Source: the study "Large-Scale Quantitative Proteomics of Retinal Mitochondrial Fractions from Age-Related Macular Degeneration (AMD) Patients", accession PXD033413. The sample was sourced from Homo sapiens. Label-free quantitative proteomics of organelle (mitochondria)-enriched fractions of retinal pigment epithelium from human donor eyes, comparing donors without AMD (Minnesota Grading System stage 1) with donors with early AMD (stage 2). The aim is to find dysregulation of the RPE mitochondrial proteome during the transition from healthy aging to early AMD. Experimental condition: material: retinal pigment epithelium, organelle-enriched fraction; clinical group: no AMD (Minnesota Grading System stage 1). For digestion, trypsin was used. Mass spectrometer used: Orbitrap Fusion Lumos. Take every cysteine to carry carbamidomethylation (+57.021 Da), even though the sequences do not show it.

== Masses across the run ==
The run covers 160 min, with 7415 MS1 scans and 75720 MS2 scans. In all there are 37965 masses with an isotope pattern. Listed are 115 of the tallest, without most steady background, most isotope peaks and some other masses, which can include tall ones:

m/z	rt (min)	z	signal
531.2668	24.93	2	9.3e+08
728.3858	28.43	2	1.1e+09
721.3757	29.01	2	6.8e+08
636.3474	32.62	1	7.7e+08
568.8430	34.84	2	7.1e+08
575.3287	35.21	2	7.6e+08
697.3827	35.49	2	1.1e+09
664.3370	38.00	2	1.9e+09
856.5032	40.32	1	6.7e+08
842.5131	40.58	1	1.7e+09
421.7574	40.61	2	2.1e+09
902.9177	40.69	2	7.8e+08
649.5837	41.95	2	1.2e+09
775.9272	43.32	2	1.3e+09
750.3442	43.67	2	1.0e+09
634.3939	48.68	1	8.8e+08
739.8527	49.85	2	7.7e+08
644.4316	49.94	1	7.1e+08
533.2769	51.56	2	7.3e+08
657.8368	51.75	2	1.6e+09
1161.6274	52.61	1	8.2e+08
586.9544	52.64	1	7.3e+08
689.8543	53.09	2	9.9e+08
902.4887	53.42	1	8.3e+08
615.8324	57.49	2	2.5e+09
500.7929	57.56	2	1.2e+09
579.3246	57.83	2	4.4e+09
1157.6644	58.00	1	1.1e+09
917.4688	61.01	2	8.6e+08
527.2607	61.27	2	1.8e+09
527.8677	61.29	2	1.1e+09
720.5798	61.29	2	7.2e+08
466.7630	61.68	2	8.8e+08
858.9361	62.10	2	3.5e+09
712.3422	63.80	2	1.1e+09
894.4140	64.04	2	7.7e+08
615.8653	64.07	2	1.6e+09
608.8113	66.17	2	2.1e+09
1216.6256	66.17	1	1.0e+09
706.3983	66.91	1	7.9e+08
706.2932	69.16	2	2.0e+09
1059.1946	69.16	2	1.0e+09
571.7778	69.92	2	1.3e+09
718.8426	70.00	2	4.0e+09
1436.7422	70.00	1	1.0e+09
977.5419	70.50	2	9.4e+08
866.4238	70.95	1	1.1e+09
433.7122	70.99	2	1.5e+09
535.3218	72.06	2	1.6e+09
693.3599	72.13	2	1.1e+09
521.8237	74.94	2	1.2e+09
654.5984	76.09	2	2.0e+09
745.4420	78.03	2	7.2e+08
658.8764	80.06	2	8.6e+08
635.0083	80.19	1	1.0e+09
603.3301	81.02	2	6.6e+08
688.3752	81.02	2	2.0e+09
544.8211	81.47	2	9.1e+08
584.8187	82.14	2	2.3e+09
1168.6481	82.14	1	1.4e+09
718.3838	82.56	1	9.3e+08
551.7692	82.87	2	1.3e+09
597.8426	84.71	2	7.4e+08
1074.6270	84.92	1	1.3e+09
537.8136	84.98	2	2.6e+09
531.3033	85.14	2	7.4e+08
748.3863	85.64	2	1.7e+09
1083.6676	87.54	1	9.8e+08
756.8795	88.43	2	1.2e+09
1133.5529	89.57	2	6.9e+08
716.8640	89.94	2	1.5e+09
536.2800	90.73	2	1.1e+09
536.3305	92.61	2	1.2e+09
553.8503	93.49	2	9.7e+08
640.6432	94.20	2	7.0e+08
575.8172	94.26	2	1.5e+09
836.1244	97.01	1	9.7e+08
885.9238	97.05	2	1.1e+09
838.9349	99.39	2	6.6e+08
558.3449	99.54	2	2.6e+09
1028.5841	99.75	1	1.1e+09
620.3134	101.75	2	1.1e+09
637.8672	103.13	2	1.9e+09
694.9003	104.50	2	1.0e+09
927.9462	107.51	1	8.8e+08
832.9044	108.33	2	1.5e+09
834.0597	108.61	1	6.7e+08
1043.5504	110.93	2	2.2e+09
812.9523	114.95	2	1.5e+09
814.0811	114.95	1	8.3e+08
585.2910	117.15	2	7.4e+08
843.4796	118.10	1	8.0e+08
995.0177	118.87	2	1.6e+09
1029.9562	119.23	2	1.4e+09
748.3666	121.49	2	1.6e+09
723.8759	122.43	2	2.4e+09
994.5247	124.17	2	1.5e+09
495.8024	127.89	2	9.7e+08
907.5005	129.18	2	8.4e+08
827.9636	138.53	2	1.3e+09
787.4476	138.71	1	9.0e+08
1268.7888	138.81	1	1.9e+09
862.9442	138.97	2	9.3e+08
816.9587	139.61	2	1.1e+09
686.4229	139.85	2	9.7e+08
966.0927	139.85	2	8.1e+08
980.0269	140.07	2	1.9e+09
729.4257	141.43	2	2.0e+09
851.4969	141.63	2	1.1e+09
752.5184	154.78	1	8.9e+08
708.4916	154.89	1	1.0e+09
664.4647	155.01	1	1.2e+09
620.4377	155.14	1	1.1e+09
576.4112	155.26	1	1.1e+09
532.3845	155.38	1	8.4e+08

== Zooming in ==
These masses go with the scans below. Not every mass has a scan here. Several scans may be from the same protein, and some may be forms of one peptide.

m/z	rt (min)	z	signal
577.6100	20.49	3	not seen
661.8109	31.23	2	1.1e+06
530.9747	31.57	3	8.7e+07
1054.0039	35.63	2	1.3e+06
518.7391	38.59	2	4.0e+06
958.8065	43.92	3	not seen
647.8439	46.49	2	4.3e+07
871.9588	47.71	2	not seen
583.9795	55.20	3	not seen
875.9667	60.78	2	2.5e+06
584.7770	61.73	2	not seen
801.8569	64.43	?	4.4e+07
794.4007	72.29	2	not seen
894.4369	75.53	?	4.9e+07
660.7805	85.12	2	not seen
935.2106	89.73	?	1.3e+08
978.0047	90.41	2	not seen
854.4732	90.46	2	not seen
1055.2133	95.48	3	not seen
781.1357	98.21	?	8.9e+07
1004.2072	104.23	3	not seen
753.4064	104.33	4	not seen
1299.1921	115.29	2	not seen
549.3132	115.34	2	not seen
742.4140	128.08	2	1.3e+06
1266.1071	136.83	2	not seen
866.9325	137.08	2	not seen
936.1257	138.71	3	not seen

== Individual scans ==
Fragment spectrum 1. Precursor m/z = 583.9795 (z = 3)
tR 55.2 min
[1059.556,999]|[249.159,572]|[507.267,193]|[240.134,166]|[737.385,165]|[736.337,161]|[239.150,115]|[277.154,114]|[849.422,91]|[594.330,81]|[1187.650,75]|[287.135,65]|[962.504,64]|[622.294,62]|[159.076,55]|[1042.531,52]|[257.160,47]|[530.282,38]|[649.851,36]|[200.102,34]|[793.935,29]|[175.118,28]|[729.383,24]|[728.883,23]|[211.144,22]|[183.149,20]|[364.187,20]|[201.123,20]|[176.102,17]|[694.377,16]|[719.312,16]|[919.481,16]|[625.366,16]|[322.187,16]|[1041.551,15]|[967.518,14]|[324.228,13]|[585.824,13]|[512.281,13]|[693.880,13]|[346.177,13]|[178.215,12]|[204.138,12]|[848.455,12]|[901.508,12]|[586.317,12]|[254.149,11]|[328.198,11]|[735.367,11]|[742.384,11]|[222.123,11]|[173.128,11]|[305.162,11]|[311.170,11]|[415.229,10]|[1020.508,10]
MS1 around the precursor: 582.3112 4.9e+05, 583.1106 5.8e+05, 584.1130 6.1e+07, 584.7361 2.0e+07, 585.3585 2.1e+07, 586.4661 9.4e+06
Top hit: YLSAQKPLLNDGQFR
Reliability: 0.99
Also possible: none found
Source protein: Carnitine O-palmitoyltransferase 2, mitochondrial (CPT2, P23786)
Fragment annotation:
y1 175.118
y2 322.187
y4 507.267
y5 622.294
y6 736.337
y7 849.422
y8 962.504
y9 1059.556
y9^2 530.282
y10 1187.650
y10^2 594.330
y12^2 693.880
y14^2 793.935
b2 277.154
b3 364.187
b8 901.508
y2-17 305.162
y6-17 719.312
y9-18 1041.551
y9-17 1042.531
y11-17^2 649.851
y13-17^2 728.883
b3-18 346.177
a2 249.159
int(SA) 159.076
int(LS-28) 173.128
int(PL-28) 183.149
int(AQ) 200.102
int(LS) 201.123
int(PL) 211.144
int(QK) 257.160
int(SAQ) 287.135
int(PLL) 324.228
int(AQK) 328.198
int(SAQK) 415.229
y12^2 isotope 694.377
y13-17^2 isotope 729.383

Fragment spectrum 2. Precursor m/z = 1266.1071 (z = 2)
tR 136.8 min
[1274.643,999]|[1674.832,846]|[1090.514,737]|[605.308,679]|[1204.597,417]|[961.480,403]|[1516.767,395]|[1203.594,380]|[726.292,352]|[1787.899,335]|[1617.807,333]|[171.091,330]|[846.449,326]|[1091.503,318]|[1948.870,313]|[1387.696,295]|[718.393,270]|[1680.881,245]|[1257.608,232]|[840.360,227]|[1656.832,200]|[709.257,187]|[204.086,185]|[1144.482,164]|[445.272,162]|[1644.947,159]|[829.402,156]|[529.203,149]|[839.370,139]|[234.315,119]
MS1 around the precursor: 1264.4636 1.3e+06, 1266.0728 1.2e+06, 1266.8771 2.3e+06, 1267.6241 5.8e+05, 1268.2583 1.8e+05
Top hit: not identified

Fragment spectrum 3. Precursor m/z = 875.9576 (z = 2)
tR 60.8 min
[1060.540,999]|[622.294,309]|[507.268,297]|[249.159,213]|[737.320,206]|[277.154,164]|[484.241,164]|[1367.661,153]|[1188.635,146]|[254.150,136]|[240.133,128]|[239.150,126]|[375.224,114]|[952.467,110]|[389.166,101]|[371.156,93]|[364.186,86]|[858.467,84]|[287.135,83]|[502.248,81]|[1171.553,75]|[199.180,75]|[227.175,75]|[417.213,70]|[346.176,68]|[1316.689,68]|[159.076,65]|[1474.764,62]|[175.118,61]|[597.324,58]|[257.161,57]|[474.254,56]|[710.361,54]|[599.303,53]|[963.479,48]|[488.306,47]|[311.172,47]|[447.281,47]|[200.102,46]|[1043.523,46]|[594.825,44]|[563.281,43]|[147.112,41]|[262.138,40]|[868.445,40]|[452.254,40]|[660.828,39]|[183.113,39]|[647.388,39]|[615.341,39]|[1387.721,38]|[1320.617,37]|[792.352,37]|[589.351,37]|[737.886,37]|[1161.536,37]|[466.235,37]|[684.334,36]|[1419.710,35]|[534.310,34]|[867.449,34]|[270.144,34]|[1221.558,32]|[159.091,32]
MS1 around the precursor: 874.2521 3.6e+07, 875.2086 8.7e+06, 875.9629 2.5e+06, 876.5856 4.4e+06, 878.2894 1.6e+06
Against scan 1, the neutral mass is about 0.98 Da heavier. Recurring here: that scan's b2, b3, y1, y4 and y5. Moved by the same mass, divided by the ion's charge: that scan's y6 to 737.320, y8 to 963.479, y9 to 1060.540, y10 to 1188.635, y10^2 to 594.825.
Top hit: YLSAQKPLLN[Deamidated]DGQFR
Reliability: 0.99
Also possible: none found
Source protein: Carnitine O-palmitoyltransferase 2, mitochondrial (CPT2, P23786)
Fragment annotation:
y1 175.118
y4 507.268
y5 622.294
y6 737.320
y8 963.479
y9 1060.540
y10 1188.635
y10^2 594.825
y11 1316.689
y12 1387.721
y13 1474.764
y13^2 737.886
b2 277.154
b3 364.186
b5 563.281
y9-17 1043.523
b3-18 346.176
b4-18 417.213
a2 249.159
precursor-17^2 867.449
int(SA) 159.076
int(LL-28) 199.180
int(AQ) 200.102
int(LL) 227.175
int(QK) 257.161
int(SAQ) 287.135

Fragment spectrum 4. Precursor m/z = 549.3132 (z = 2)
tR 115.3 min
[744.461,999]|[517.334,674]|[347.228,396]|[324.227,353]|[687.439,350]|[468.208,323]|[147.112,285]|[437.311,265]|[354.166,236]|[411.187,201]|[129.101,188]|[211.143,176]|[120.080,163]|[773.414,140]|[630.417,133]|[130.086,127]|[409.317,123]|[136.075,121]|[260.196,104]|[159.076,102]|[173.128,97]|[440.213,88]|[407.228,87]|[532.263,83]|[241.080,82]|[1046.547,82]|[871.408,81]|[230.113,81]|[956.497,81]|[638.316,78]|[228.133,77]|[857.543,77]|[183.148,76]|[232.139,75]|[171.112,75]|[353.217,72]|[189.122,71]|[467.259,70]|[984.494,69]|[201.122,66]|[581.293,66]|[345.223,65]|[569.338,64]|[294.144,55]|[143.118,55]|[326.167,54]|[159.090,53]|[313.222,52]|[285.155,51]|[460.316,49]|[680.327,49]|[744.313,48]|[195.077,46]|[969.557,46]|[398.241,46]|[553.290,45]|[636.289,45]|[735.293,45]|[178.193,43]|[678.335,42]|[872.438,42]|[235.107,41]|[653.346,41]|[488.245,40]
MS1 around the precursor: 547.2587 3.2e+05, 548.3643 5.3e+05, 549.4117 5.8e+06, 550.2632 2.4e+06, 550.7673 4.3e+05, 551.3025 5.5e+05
Top hit: [Gln->pyro-Glu]-QELGGLGISIK
Reliability: 0.99
Also possible: none found
Source protein: Beta-1-syntrophin (SNTB1, Q13884)
Fragment annotation:
y1 147.112
y2 260.196
y3 347.228
y4 460.316
y5 517.334
y6 630.417
y7 687.439
y8 744.461
y9 857.543
b2 241.080
b3 354.166
b4 411.187
b5 468.208
b6 581.293
b7 638.316
y1-18 129.101
y1-17 130.086
y10-17 969.557
a3 326.167
a5 440.213
int(LG-28) 143.118
int(LG) 171.112
int(IS-28) 173.128
int(IS) 201.122
int(LGG) 228.133
int(GGLG) 285.155

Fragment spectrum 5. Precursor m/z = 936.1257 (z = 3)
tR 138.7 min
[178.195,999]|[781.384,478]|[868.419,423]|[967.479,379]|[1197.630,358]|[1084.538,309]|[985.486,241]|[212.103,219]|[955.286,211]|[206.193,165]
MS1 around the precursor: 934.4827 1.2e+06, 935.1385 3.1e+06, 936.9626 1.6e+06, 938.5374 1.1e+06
Top hit: KGNFYIFDVLDQDGNIVSPSEIQAH
Reliability: 0.90
Also possible: none found
Source protein: Carnitine O-palmitoyltransferase 2, mitochondrial (CPT2, P23786)
Fragment annotation:
y7 781.384
y8 868.419
y9 967.479
b8 985.486
b9 1084.538
b10 1197.630

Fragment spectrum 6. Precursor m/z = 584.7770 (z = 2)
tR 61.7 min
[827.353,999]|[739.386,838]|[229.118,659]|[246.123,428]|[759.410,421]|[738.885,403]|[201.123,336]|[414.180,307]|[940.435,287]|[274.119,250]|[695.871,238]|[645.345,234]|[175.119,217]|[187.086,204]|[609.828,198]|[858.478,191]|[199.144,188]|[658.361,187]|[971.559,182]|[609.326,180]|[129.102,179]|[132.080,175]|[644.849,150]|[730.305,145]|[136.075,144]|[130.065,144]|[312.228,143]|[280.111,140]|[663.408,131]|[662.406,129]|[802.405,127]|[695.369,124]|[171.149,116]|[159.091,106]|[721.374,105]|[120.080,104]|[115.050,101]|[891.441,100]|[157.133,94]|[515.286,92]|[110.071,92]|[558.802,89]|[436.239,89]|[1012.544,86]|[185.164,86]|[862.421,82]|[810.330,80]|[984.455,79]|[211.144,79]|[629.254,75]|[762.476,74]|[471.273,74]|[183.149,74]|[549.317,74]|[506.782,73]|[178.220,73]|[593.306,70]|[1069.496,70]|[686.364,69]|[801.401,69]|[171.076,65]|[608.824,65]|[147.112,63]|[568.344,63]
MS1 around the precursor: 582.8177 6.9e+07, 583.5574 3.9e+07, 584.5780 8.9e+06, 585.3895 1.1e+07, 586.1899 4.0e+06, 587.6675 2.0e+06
Top hit: VELPTCMYR
Reliability: 0.99
Also possible: none found
Source protein: Aminoacyl tRNA synthase complex-interacting multifunctional protein 2 (AIMP2, Q13155)
Fragment annotation:
y1 175.119
y4 629.254
y5 730.305
y6 827.353
y6^2 414.180
y7 940.435
b2 229.118
y6-17 810.330
a2 201.123
imm Y 136.075

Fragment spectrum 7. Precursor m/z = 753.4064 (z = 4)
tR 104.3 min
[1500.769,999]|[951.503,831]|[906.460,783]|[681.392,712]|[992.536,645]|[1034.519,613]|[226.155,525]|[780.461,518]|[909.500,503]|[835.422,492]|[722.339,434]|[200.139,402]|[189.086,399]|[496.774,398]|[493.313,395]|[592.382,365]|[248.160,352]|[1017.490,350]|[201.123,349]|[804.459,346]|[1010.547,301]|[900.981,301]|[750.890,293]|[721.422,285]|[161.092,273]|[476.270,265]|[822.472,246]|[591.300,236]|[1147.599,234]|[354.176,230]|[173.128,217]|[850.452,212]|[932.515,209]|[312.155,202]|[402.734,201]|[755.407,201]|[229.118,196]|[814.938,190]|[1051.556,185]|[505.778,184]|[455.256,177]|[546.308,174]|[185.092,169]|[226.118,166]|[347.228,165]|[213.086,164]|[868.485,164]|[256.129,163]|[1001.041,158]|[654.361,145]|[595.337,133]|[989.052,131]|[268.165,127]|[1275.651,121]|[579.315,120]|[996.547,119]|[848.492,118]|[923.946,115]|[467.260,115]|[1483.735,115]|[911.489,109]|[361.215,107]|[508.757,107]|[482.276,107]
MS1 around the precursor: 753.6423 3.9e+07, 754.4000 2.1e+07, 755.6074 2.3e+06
Top hit: TSPKPAVVETVTTAKPQQIQALMDEVTK
Reliability: 0.99
Also possible: none found
Source protein: Methionine--tRNA ligase, cytoplasmic (MARS1, P56192)
Fragment annotation:
y2 248.160
y3 347.228
y4 476.270
y5 591.300
y6 722.339
y7 835.422
y8 906.460
y9 1034.519
y10 1147.599
y11 1275.651
y13 1500.769
y13^2 750.890
y14^2 814.938
y15^2 850.452
y16^2 900.981
y17^2 951.503
y18^2 1001.041
y19^2 1051.556
b2 189.086
b7 681.392
b8 780.461
b9 909.500
b9^2 455.256
b10 1010.547
b10^2 505.778
b16^2 804.459
b17^2 868.485
b18^2 932.515
b19^2 989.052
y9-17 1017.490
y9-18^2 508.757
y13-17 1483.735
b10-18 992.536
b10-18^2 496.774
b11-18^2 546.308
a2 161.092
int(TV-28) 173.128
int(SP) 185.092
int(AK) 200.139
int(TV) 201.123
int(PQ) 226.118
int(PK) 226.155
int(VE) 229.118
int(PAV) 268.165
int(PQQ) 354.176
int(PQQI) 467.260
int(PKPAV) 493.313
int(PKPAVV) 592.382

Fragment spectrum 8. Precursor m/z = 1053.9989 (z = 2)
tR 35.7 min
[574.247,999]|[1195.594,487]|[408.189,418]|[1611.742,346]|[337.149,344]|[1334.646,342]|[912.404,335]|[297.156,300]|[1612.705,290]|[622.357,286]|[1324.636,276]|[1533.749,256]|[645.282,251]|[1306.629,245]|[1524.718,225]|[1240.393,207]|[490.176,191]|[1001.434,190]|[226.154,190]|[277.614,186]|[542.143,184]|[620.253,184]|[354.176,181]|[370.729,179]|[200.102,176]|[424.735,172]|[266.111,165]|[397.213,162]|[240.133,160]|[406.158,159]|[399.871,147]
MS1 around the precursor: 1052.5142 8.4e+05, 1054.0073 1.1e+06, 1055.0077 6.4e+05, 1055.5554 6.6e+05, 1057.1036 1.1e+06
Top hit: AQGPAASAEEPKPVEAPAANSD
Reliability: 0.90
Also possible: none found
Source protein: Brain acid soluble protein 1 (BASP1, P80723)
Fragment annotation:
y4 406.158
y6 574.247
y7 645.282
y12 1195.594
y13 1324.636
y15 1524.718
y16 1611.742
b2 200.102
b4 354.176
b10 912.404
b16 1533.749
y13-18 1306.629
b4-17 337.149
b5-17 408.189
int(PK) 226.154
int(PAA) 240.133
int(GPAA) 297.156
int(PKPVEA) 622.357

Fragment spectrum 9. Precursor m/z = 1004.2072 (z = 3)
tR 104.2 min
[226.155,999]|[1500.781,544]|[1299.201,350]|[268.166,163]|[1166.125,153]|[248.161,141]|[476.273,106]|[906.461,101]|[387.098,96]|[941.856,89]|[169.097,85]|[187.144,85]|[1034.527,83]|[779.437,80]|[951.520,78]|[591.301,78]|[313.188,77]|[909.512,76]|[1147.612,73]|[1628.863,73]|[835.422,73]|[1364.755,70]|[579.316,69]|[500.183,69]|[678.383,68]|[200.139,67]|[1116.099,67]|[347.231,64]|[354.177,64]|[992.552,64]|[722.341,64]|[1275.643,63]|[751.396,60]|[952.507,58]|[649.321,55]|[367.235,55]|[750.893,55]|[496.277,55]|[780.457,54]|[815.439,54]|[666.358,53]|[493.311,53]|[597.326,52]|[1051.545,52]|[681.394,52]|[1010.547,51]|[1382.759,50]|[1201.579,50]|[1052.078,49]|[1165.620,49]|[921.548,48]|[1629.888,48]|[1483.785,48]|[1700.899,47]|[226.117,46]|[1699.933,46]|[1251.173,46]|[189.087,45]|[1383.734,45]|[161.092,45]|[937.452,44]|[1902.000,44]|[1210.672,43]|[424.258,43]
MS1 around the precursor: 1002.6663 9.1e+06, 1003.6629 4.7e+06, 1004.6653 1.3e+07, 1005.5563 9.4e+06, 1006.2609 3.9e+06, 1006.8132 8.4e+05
Same neutral mass as scan 7, at another charge and at about the same time. Recurring here: that scan's y8, y9, y10, y11, y13, y13^2, y17^2 and y19^2.
Top hit: TSPKPAVVETVTTAKPQQIQALMDEVTK
Reliability: 0.99
Also possible: none found
Source protein: Methionine--tRNA ligase, cytoplasmic (MARS1, P56192)
Fragment annotation:
y2 248.161
y3 347.231
y4 476.273
y5 591.301
y6 722.341
y7 835.422
y8 906.461
y9 1034.527
y10 1147.612
y11 1275.643
y13 1500.781
y13^2 750.893
y14 1628.863
y15 1699.933
y17 1902.000
y17^2 951.520
y19^2 1051.545
y20^2 1116.099
y21^2 1165.620
y24^2 1299.201
b2 189.087
b7 681.394
b8 780.457
b9 909.512
b10 1010.547
b12 1210.672
b14 1382.759
b10-18 992.552
b12-17^2 597.326
b14-18 1364.755
a2 161.092
int(PA) 169.097
int(AK) 200.139
int(PQ) 226.117
int(PK) 226.155
int(PAV) 268.166
int(SPK) 313.188
int(PQQ) 354.177
int(PAVV) 367.235
int(PKPAV) 493.311
int(PAVVE) 496.277
int(PQQIQA) 666.358
y13^2 isotope 751.396

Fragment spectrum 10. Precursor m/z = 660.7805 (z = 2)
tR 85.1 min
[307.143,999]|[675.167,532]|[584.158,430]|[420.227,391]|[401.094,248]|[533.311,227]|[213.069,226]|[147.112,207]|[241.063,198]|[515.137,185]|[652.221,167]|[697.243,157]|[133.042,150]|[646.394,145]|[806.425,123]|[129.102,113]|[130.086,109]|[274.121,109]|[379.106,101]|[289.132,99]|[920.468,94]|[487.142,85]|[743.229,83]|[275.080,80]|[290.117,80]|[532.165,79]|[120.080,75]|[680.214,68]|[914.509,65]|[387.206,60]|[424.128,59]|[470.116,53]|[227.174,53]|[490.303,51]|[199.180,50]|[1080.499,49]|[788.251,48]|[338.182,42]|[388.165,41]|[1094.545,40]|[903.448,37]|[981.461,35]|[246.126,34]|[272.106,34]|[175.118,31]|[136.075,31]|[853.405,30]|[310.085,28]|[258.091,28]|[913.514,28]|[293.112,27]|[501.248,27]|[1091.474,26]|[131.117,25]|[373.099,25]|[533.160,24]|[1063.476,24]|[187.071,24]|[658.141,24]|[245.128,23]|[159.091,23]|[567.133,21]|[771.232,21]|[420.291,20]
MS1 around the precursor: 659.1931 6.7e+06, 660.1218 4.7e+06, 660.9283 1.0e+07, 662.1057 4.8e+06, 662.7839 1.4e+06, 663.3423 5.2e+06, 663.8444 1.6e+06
Top hit: unknown

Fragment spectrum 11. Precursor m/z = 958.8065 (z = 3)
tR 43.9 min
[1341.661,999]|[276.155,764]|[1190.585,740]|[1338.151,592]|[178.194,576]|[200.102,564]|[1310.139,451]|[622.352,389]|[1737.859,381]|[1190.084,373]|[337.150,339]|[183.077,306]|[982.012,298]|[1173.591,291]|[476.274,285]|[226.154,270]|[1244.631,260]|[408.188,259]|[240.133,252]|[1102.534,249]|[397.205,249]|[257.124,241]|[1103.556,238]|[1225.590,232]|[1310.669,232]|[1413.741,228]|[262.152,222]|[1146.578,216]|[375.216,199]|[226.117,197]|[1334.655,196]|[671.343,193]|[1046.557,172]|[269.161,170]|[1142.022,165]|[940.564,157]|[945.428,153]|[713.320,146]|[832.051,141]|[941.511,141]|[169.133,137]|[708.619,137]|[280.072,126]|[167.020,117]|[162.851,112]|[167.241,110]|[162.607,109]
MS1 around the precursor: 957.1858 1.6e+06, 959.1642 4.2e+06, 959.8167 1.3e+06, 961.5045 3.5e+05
Relative to scan 8, this peptide measures about 767.41 Da heavier. Shared peaks include that scan's b2. Moved by the same mass: that scan's y4 to 1173.591 (y11 here), y6 to 1341.661 (y13 here).
Top hit: AQGPAASAEEPKPVEAPAANSD[Dehydrated]QTVTVKE
Reliability: 0.55
Also possible: AQGPAASAEEPKPVEAPAANSDQT[Dehydrated]VTVKE 0.20; AQGPAASAEEPKPVEAPAANS[Dehydrated]DQTVTVKE 0.15
Source protein: Brain acid soluble protein 1 (BASP1, P80723)
Fragment annotation, taking the likeliest candidate:
y2 276.155
y3 375.216
y4 476.274
y10 1102.534
y11 1173.591
y12 1244.631
y13 1341.661
y13^2 671.343
y17 1737.859
y19^2 982.012
y22^2 1146.578
y23^2 1190.084
y24^2 1225.590
y27^2 1338.151
b2 200.102
b3 257.124
b2-17 183.077
b4-17 337.150
b5-17 408.188
b24-17^2 1142.022
int(GPA) 226.117
int(PK) 226.154
int(PAA) 240.133
int(PVEA) 397.205
int(PKPVEA) 622.352
y23^2 isotope 1190.585

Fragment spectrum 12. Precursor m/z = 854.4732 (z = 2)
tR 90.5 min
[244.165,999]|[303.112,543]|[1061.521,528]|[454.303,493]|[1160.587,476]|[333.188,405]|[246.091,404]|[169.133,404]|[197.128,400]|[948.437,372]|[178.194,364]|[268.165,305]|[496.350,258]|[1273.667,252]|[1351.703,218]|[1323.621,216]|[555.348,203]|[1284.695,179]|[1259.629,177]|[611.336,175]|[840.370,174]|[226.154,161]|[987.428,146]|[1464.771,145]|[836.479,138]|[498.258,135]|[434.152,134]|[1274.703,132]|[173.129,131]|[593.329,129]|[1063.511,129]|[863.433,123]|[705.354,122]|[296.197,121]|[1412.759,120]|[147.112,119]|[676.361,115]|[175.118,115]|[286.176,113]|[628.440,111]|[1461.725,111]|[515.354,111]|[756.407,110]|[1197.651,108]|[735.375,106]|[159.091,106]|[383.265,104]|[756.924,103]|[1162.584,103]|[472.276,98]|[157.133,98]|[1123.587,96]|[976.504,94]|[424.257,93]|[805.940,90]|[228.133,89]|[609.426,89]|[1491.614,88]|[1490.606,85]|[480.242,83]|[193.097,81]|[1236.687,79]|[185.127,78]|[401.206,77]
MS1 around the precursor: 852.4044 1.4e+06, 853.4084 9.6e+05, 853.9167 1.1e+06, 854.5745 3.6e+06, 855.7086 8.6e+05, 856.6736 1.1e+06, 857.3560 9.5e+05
Top hit: PVVQSSQHLFLDLPK
Reliability: 0.98
Also possible: none found
Source protein: Methionine--tRNA ligase, cytoplasmic (MARS1, P56192)
Fragment annotation:
y1 147.112
y2 244.165
y4 472.276
y10 1197.651
y11 1284.695
y12 1412.759
y13^2 756.407
y14^2 805.940
b2 197.128
b3 296.197
b4 424.257
b8 863.433
b9 976.504
b10 1123.587
b11 1236.687
b12 1351.703
b12^2 676.361
b13 1464.771
y2-18 226.154
b9-17^2 480.242
a2 169.133

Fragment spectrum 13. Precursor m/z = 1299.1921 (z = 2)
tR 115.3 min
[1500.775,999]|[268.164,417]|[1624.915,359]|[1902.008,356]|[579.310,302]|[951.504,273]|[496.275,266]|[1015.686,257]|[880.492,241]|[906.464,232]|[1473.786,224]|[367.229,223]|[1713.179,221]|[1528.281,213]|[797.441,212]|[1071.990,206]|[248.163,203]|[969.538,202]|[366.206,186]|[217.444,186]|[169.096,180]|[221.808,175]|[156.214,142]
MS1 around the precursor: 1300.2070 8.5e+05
Compared with scan 7, this peptide measures about 413.23 Da lighter. The peaks in common include scan 7's y2, y8, y13 and y17^2. Moved by the same mass: scan 7's b7 to 268.164 (b3 here), b8 to 367.229 (b4 here), b9 to 496.275 (b5 here).
Top hit: PAVVETVTTAKPQQIQALMDEVTK
Reliability: 0.90
Also possible: none found
Source protein: Methionine--tRNA ligase, cytoplasmic (MARS1, P56192)
Fragment annotation:
y2 248.163
y8 906.464
y13 1500.775
y17 1902.008
y17^2 951.504
b2 169.096
b3 268.164
b4 367.229
b5 496.275
b8 797.441
b10 969.538
b6-18 579.310
b9-18 880.492

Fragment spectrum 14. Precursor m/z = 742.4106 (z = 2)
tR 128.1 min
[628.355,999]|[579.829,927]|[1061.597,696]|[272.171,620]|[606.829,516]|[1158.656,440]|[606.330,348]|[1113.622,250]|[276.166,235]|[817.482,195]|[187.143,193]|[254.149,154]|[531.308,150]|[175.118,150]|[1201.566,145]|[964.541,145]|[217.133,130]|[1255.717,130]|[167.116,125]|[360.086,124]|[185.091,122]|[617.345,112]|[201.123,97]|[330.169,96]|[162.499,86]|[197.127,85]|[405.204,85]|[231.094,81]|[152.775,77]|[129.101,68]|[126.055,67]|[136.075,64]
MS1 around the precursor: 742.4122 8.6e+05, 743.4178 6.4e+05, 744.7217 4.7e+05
Top hit: LDPPPFSLIVETR
Reliability: 0.99
Also possible: none found
Source protein: Synaptojanin-1 (SYNJ1, O43426)
Fragment annotation:
y1 175.118
y2 276.166
y3 405.204
y7 817.482
y8 964.541
y9 1061.597
y9^2 531.308
y10 1158.656
y10^2 579.829
y11 1255.717
y11^2 628.355
a2 201.123

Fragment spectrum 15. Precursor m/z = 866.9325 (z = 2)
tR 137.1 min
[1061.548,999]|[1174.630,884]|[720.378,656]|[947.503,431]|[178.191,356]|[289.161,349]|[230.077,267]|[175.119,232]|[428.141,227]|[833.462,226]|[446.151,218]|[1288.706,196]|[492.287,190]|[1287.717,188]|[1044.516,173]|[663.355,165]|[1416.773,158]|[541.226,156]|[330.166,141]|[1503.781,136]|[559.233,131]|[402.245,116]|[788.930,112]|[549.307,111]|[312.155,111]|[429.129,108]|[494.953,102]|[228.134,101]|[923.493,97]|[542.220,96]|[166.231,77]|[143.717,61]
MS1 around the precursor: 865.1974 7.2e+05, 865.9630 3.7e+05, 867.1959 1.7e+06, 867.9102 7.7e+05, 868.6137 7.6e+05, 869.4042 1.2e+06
Top hit: NN[Deamidated]SELLNNLGNFINR
Reliability: 0.50
Also possible: N[Deamidated]NSELLNNLGNFINR 0.45
Source protein: Methionine--tRNA ligase, cytoplasmic (MARS1, P56192)
Fragment annotation, taking the likeliest candidate:
y1 175.119
y2 289.161
y3 402.245
y4 549.307
y5 663.355
y6 720.378
y7 833.462
y8 947.503
y9 1061.548
y10 1174.630
y11 1287.717
y13 1503.781
b2 230.077
b4 446.151
b5 559.233
y9-17 1044.516
b4-18 428.141
b4-17 429.129
b5-18 541.226
int(LN) 228.134
int(SEL-18) 312.155
int(SEL) 330.166

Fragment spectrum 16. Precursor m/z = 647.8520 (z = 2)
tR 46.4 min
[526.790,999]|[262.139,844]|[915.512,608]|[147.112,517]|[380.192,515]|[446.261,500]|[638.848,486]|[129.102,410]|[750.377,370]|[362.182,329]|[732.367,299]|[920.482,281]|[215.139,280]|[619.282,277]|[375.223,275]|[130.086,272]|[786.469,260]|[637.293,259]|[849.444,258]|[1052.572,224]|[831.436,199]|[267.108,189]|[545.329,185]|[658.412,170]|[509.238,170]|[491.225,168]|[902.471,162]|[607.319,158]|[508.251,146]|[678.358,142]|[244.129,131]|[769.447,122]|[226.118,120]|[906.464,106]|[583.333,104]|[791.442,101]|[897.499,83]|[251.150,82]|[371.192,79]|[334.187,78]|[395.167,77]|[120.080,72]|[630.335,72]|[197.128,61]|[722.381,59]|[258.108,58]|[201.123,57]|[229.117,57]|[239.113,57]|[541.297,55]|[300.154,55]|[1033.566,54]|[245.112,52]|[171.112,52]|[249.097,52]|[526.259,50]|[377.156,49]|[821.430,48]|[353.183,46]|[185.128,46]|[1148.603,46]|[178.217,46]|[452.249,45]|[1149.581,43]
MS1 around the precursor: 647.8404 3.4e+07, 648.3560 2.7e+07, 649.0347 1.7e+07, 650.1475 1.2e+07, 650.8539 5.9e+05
Top hit: ELHEQLVALDK
Reliability: 0.99
Also possible: none found
Source protein: Carnitine O-palmitoyltransferase 2, mitochondrial (CPT2, P23786)
Fragment annotation:
y1 147.112
y2 262.139
y3 375.223
y4 446.261
y5 545.329
y6 658.412
y7 786.469
y8 915.512
y9 1052.572
y9^2 526.790
y10^2 583.333
b3 380.192
b4 509.238
b5 637.293
b6 750.377
b7 849.444
b8 920.482
b9 1033.566
b10 1148.603
y1-18 129.102
y1-17 130.086
y2-18 244.129
y2-17 245.112
y7-17 769.447
y8-18 897.499
b3-18 362.182
b4-18 491.225
b5-18 619.282
b6-18 732.367
b7-18 831.436
b8-18 902.471
a2 215.139
a6 722.381
precursor-18^2 638.848
int(VA) 171.112
int(AL) 185.128
int(LD-28) 201.123
int(LD) 229.117
int(HE-28) 239.113
int(HE-18) 249.097
int(LH) 251.150
int(EQ) 258.108
int(HE) 267.108
int(ALD) 300.154
int(EQL-18) 353.183
int(EQL) 371.192
int(HEQ-18) 377.156
int(HEQ) 395.167
int(LHEQ) 508.251

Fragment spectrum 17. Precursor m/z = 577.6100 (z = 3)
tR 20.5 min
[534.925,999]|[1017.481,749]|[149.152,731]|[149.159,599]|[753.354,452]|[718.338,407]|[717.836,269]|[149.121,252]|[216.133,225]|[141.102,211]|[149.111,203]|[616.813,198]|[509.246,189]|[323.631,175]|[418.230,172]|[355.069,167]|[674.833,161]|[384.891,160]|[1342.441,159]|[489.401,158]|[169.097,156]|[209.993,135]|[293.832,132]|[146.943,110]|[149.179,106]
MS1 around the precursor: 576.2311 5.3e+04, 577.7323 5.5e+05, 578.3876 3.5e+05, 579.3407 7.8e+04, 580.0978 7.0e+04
Top hit: GAPASDSKPGSSEAAPSSK
Reliability: 0.90
Also possible: none found
Source protein: Brain acid soluble protein 1 (BASP1, P80723)
Fragment annotation:
y4 418.230
y11 1017.481
y11^2 509.246
y13^2 616.813
y15^2 717.836
y16^2 753.354
y17^3 534.925
y2-18 216.133
y15^2 isotope 718.338

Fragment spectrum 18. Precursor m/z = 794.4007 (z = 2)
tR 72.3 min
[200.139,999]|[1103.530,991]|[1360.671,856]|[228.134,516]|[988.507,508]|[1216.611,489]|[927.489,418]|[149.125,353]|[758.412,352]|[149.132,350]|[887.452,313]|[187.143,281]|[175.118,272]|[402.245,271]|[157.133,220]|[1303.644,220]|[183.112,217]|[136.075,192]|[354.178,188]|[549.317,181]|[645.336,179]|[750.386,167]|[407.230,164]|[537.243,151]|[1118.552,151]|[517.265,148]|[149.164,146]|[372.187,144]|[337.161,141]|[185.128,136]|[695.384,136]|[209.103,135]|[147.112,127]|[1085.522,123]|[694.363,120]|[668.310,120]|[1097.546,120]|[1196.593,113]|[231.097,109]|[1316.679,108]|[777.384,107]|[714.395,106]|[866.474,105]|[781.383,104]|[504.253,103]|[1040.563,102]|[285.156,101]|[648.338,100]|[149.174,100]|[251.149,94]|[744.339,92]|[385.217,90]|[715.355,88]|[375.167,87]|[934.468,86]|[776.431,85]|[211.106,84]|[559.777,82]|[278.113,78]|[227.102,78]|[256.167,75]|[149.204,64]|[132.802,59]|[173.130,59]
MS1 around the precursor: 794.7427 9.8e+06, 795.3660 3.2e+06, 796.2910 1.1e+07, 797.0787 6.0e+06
Top hit: NLGSIN[Deamidated]TELQDVQR
Reliability: 0.99
Also possible: none found
Source protein: Vesicle-trafficking protein SEC22b (SEC22B, O75396)
Fragment annotation:
y1 175.118
y3 402.245
y4 517.265
y5 645.336
y6 758.412
y7 887.452
y8 988.507
y9 1103.530
y10 1216.611
y11 1303.644
y12 1360.671
b2 228.134
b3 285.156
b4 372.187
y3-17 385.217
y9-18 1085.522
b2-17 211.106
b4-18 354.178
a2 200.139
int(TE) 231.097

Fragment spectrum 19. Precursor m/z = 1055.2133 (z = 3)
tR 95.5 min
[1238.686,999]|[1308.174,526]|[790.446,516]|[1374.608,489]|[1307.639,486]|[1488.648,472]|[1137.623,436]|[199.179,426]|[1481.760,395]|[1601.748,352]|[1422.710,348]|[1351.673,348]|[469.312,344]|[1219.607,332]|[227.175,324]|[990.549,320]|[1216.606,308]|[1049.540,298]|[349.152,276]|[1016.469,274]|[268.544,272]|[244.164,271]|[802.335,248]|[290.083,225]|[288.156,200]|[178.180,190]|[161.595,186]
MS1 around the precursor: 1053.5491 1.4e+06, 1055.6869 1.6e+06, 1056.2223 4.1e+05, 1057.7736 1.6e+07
Top hit: ILLDQGQTHSVETPYGSVTFTVYGTPKPK
Reliability: 0.90
Also possible: none found
Source protein: Protein NDRG2 (NDRG2, Q9UN36)
Fragment annotation:
y2 244.164
y4 469.312
y7 790.446
y9 990.549
y10 1137.623
y11 1238.686
b2 227.175
b13 1422.710
a2 199.179
precursor-17^3 1049.540
int(SVT) 288.156

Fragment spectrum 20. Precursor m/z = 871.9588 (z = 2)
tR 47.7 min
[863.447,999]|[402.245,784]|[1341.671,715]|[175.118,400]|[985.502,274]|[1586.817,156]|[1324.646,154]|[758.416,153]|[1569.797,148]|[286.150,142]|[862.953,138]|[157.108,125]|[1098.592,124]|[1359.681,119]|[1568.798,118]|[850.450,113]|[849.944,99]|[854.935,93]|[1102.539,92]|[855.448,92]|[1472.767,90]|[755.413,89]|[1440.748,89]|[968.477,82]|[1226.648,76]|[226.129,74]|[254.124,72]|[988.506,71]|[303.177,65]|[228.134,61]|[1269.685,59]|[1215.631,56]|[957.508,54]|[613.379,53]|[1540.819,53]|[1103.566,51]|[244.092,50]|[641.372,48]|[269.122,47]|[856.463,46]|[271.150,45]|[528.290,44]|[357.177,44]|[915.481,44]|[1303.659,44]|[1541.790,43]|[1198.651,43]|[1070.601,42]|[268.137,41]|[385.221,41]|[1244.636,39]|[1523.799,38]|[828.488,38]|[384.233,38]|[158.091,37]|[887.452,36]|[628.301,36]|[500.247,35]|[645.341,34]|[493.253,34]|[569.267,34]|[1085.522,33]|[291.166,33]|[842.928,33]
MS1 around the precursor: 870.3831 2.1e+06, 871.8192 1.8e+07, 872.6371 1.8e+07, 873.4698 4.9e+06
Compared with scan 18, this peptide measures about 155.12 Da heavier. The peaks in common include that scan's y1, y3, y6, y7 and y8.
Top hit: RNLGSINTELQDVQR
Reliability: 0.99
Also possible: none found
Source protein: Vesicle-trafficking protein SEC22b (SEC22B, O75396)
Fragment annotation:
y1 175.118
y2 303.177
y3 402.245
y6 758.416
y7 887.452
y8 988.506
y9 1102.539
y10 1215.631
y12 1359.681
y13 1472.767
y14 1586.817
b2 271.150
b3 384.233
b5 528.290
b6 641.372
b7 755.413
b8 856.463
b9 985.502
b9^2 493.253
b10 1098.592
b11 1226.648
b12 1341.671
b13 1440.748
b14 1568.798
y1-18 157.108
y1-17 158.091
y2-17 286.150
y3-17 385.221
y4-17 500.247
y5-17 628.301
y9-17 1085.522
y14-17 1569.797
b2-17 254.124
b9-17 968.477
b12-17 1324.646
a6 613.379
a9 957.508
a11 1198.651
precursor-18^2 862.953
precursor-17^2 863.447
int(NL) 228.134
int(QD) 244.092
int(LQD) 357.177

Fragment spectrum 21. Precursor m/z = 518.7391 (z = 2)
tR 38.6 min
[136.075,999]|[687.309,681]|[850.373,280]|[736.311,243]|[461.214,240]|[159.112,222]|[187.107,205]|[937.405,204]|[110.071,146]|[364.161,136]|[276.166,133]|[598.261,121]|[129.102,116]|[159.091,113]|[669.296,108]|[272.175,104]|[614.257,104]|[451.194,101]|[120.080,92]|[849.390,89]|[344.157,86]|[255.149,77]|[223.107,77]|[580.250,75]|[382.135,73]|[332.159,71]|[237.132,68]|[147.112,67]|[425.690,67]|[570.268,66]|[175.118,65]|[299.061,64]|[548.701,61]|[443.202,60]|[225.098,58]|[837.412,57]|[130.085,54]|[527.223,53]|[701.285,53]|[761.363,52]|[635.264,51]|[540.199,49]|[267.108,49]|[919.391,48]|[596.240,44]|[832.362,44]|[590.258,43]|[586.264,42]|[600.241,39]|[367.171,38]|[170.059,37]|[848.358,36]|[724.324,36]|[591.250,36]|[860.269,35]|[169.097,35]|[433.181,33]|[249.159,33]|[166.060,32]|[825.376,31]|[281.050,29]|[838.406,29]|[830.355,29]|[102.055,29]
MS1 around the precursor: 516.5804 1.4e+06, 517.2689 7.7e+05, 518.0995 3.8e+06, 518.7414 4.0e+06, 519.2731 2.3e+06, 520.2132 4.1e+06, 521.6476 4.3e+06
Top hit: VSYPEHSFA
Reliability: 0.99
Also possible: none found
Source protein: Type 2 phosphatidylinositol 4,5-bisphosphate 4-phosphatase (PIP4P2, Q8N4L2)
Fragment annotation:
y4 461.214
y5 590.258
y6 687.309
y6^2 344.157
y7 850.373
y7^2 425.690
y8 937.405
b2 187.107
y4-18 443.202
y6-18 669.296
y7-18 832.362
y8-18 919.391
b2-18 169.097
b3-18 332.159
a2 159.112
int(HS) 225.098
int(EH) 267.108
int(PEH) 364.161
int(PEHS) 451.194
int(YPEH) 527.223
int(PEHSF) 598.261
imm E 102.055
imm H 110.071
imm F 120.080
imm Y 136.075

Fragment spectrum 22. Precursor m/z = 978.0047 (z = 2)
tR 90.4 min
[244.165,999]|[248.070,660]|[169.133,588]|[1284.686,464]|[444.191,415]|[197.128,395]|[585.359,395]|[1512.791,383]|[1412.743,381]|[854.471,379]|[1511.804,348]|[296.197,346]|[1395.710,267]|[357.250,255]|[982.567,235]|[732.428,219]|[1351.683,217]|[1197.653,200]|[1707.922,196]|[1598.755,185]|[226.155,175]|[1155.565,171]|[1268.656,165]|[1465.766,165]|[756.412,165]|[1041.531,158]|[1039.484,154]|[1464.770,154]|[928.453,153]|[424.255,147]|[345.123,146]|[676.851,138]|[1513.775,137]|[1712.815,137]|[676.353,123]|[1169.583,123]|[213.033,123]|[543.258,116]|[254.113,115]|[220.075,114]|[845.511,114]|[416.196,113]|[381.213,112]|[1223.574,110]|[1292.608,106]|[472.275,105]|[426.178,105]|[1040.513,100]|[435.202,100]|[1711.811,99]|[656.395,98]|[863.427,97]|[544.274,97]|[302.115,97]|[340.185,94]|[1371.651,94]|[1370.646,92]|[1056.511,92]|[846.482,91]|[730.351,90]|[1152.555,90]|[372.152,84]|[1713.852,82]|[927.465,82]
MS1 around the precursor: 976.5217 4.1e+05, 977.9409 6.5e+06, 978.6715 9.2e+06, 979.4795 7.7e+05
Against scan 12, this peptide measures about 247.06 Da heavier. The peaks in common include scan 12's y2, y4, y10, y11, y12 and y13^2. Moved by the same mass: that scan's b2 to 444.191 (b4 here), b3 to 543.258 (b5 here), b9 to 1223.574 (b11 here), b10 to 1370.646 (b12 here), b12 to 1598.755 (b14 here).
Top hit: SCPVVQSSQHLFLDLPK
Reliability: 0.99
Also possible: none found
Source protein: Methionine--tRNA ligase, cytoplasmic (MARS1, P56192)
Fragment annotation:
y2 244.165
y3 357.250
y4 472.275
y5 585.359
y6 732.428
y7 845.511
y8 982.567
y10 1197.653
y11 1284.686
y12 1412.743
y13 1511.804
y13^2 756.412
y15 1707.922
y15^2 854.471
b2 248.070
b3 345.123
b4 444.191
b5 543.258
b11 1223.574
b12 1370.646
b14 1598.755
y2-18 226.155
y12-17 1395.710
b4-18 426.178
a2 220.075
a4 416.196
int(PV-28) 169.133
int(PV) 197.128
int(PVV) 296.197
int(PVVQ) 424.255
b12 isotope 1371.651

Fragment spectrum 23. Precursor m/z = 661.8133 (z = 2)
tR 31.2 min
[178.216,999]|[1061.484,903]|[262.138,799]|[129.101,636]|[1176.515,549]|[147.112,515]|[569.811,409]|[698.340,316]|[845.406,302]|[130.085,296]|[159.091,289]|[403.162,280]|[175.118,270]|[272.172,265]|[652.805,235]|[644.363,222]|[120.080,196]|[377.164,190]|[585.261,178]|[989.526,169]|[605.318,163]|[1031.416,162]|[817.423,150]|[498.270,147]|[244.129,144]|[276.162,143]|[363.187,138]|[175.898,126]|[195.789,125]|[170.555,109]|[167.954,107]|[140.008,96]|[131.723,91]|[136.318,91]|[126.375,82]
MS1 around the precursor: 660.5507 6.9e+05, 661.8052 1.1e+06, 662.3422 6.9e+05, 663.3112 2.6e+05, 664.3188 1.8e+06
Top hit: PSRDELFTDDK
Reliability: 0.99
Also possible: none found
Source protein: Carnitine O-palmitoyltransferase 2, mitochondrial (CPT2, P23786)
Fragment annotation:
y1 147.112
y2 262.138
y3 377.164
b5 585.261
b6 698.340
b7 845.406
b9 1061.484
b10 1176.515
y1-18 129.101
y1-17 130.085
y2-18 244.129
precursor-18^2 652.805
imm F 120.080

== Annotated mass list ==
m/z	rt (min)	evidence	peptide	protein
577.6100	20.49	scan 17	GAPASDSKPGSSEAAPSSK	BASP1
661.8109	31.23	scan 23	PSRDELFTDDK	CPT2
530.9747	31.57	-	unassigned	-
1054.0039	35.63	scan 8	AQGPAASAEEPKPVEAPAANSD	BASP1
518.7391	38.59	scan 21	VSYPEHSFA	PIP4P2
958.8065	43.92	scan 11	AQGPAASAEEPKPVEAPAANSD[Dehydrated]QTVTVKE (site uncertain)	BASP1
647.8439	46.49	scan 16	ELHEQLVALDK	CPT2
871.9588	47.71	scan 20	RNLGSINTELQDVQR	SEC22B
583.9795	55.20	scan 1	YLSAQKPLLNDGQFR	CPT2
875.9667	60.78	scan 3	YLSAQKPLLN[Deamidated]DGQFR	CPT2
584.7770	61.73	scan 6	VELPTCMYR	AIMP2
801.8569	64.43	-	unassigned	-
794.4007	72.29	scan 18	NLGSIN[Deamidated]TELQDVQR	SEC22B
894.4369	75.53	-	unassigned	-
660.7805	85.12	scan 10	unassigned	-
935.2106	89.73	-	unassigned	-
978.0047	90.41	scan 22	SCPVVQSSQHLFLDLPK	MARS1
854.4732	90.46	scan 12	PVVQSSQHLFLDLPK	MARS1
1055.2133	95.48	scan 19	ILLDQGQTHSVETPYGSVTFTVYGTPKPK	NDRG2
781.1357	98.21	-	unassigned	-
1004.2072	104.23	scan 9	TSPKPAVVETVTTAKPQQIQALMDEVTK	MARS1
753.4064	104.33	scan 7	TSPKPAVVETVTTAKPQQIQALMDEVTK	MARS1
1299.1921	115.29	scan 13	PAVVETVTTAKPQQIQALMDEVTK	MARS1
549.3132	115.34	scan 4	[Gln->pyro-Glu]-QELGGLGISIK	SNTB1
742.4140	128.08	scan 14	LDPPPFSLIVETR	SYNJ1
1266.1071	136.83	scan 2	unassigned	-
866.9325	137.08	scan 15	NN[Deamidated]SELLNNLGNFINR (site uncertain)	MARS1
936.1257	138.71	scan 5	KGNFYIFDVLDQDGNIVSPSEIQAH	CPT2

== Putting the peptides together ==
- Scans 1, 3, 5, 16 and 23: 4 peptides of Carnitine O-palmitoyltransferase 2, mitochondrial (CPT2, P23786). These scans cover residues 64-78, 94-104, 229-239 and 248-272 of its 658 residues.
- Scans 7, 9, 12, 13, 15 and 22: 5 peptides of Methionine--tRNA ligase, cytoplasmic (MARS1, P56192). These scans cover residues 440-456, 642-656 and 824-851 of its 900 residues.
- Scans 8, 11 and 17: 3 peptides of Brain acid soluble protein 1 (BASP1, P80723). These scans cover residues 166-184 and 199-227 of its 227 residues.
- Scans 18 and 20: 2 peptides of Vesicle-trafficking protein SEC22b (SEC22B, O75396). These scans cover residues 133-147 of its 215 residues.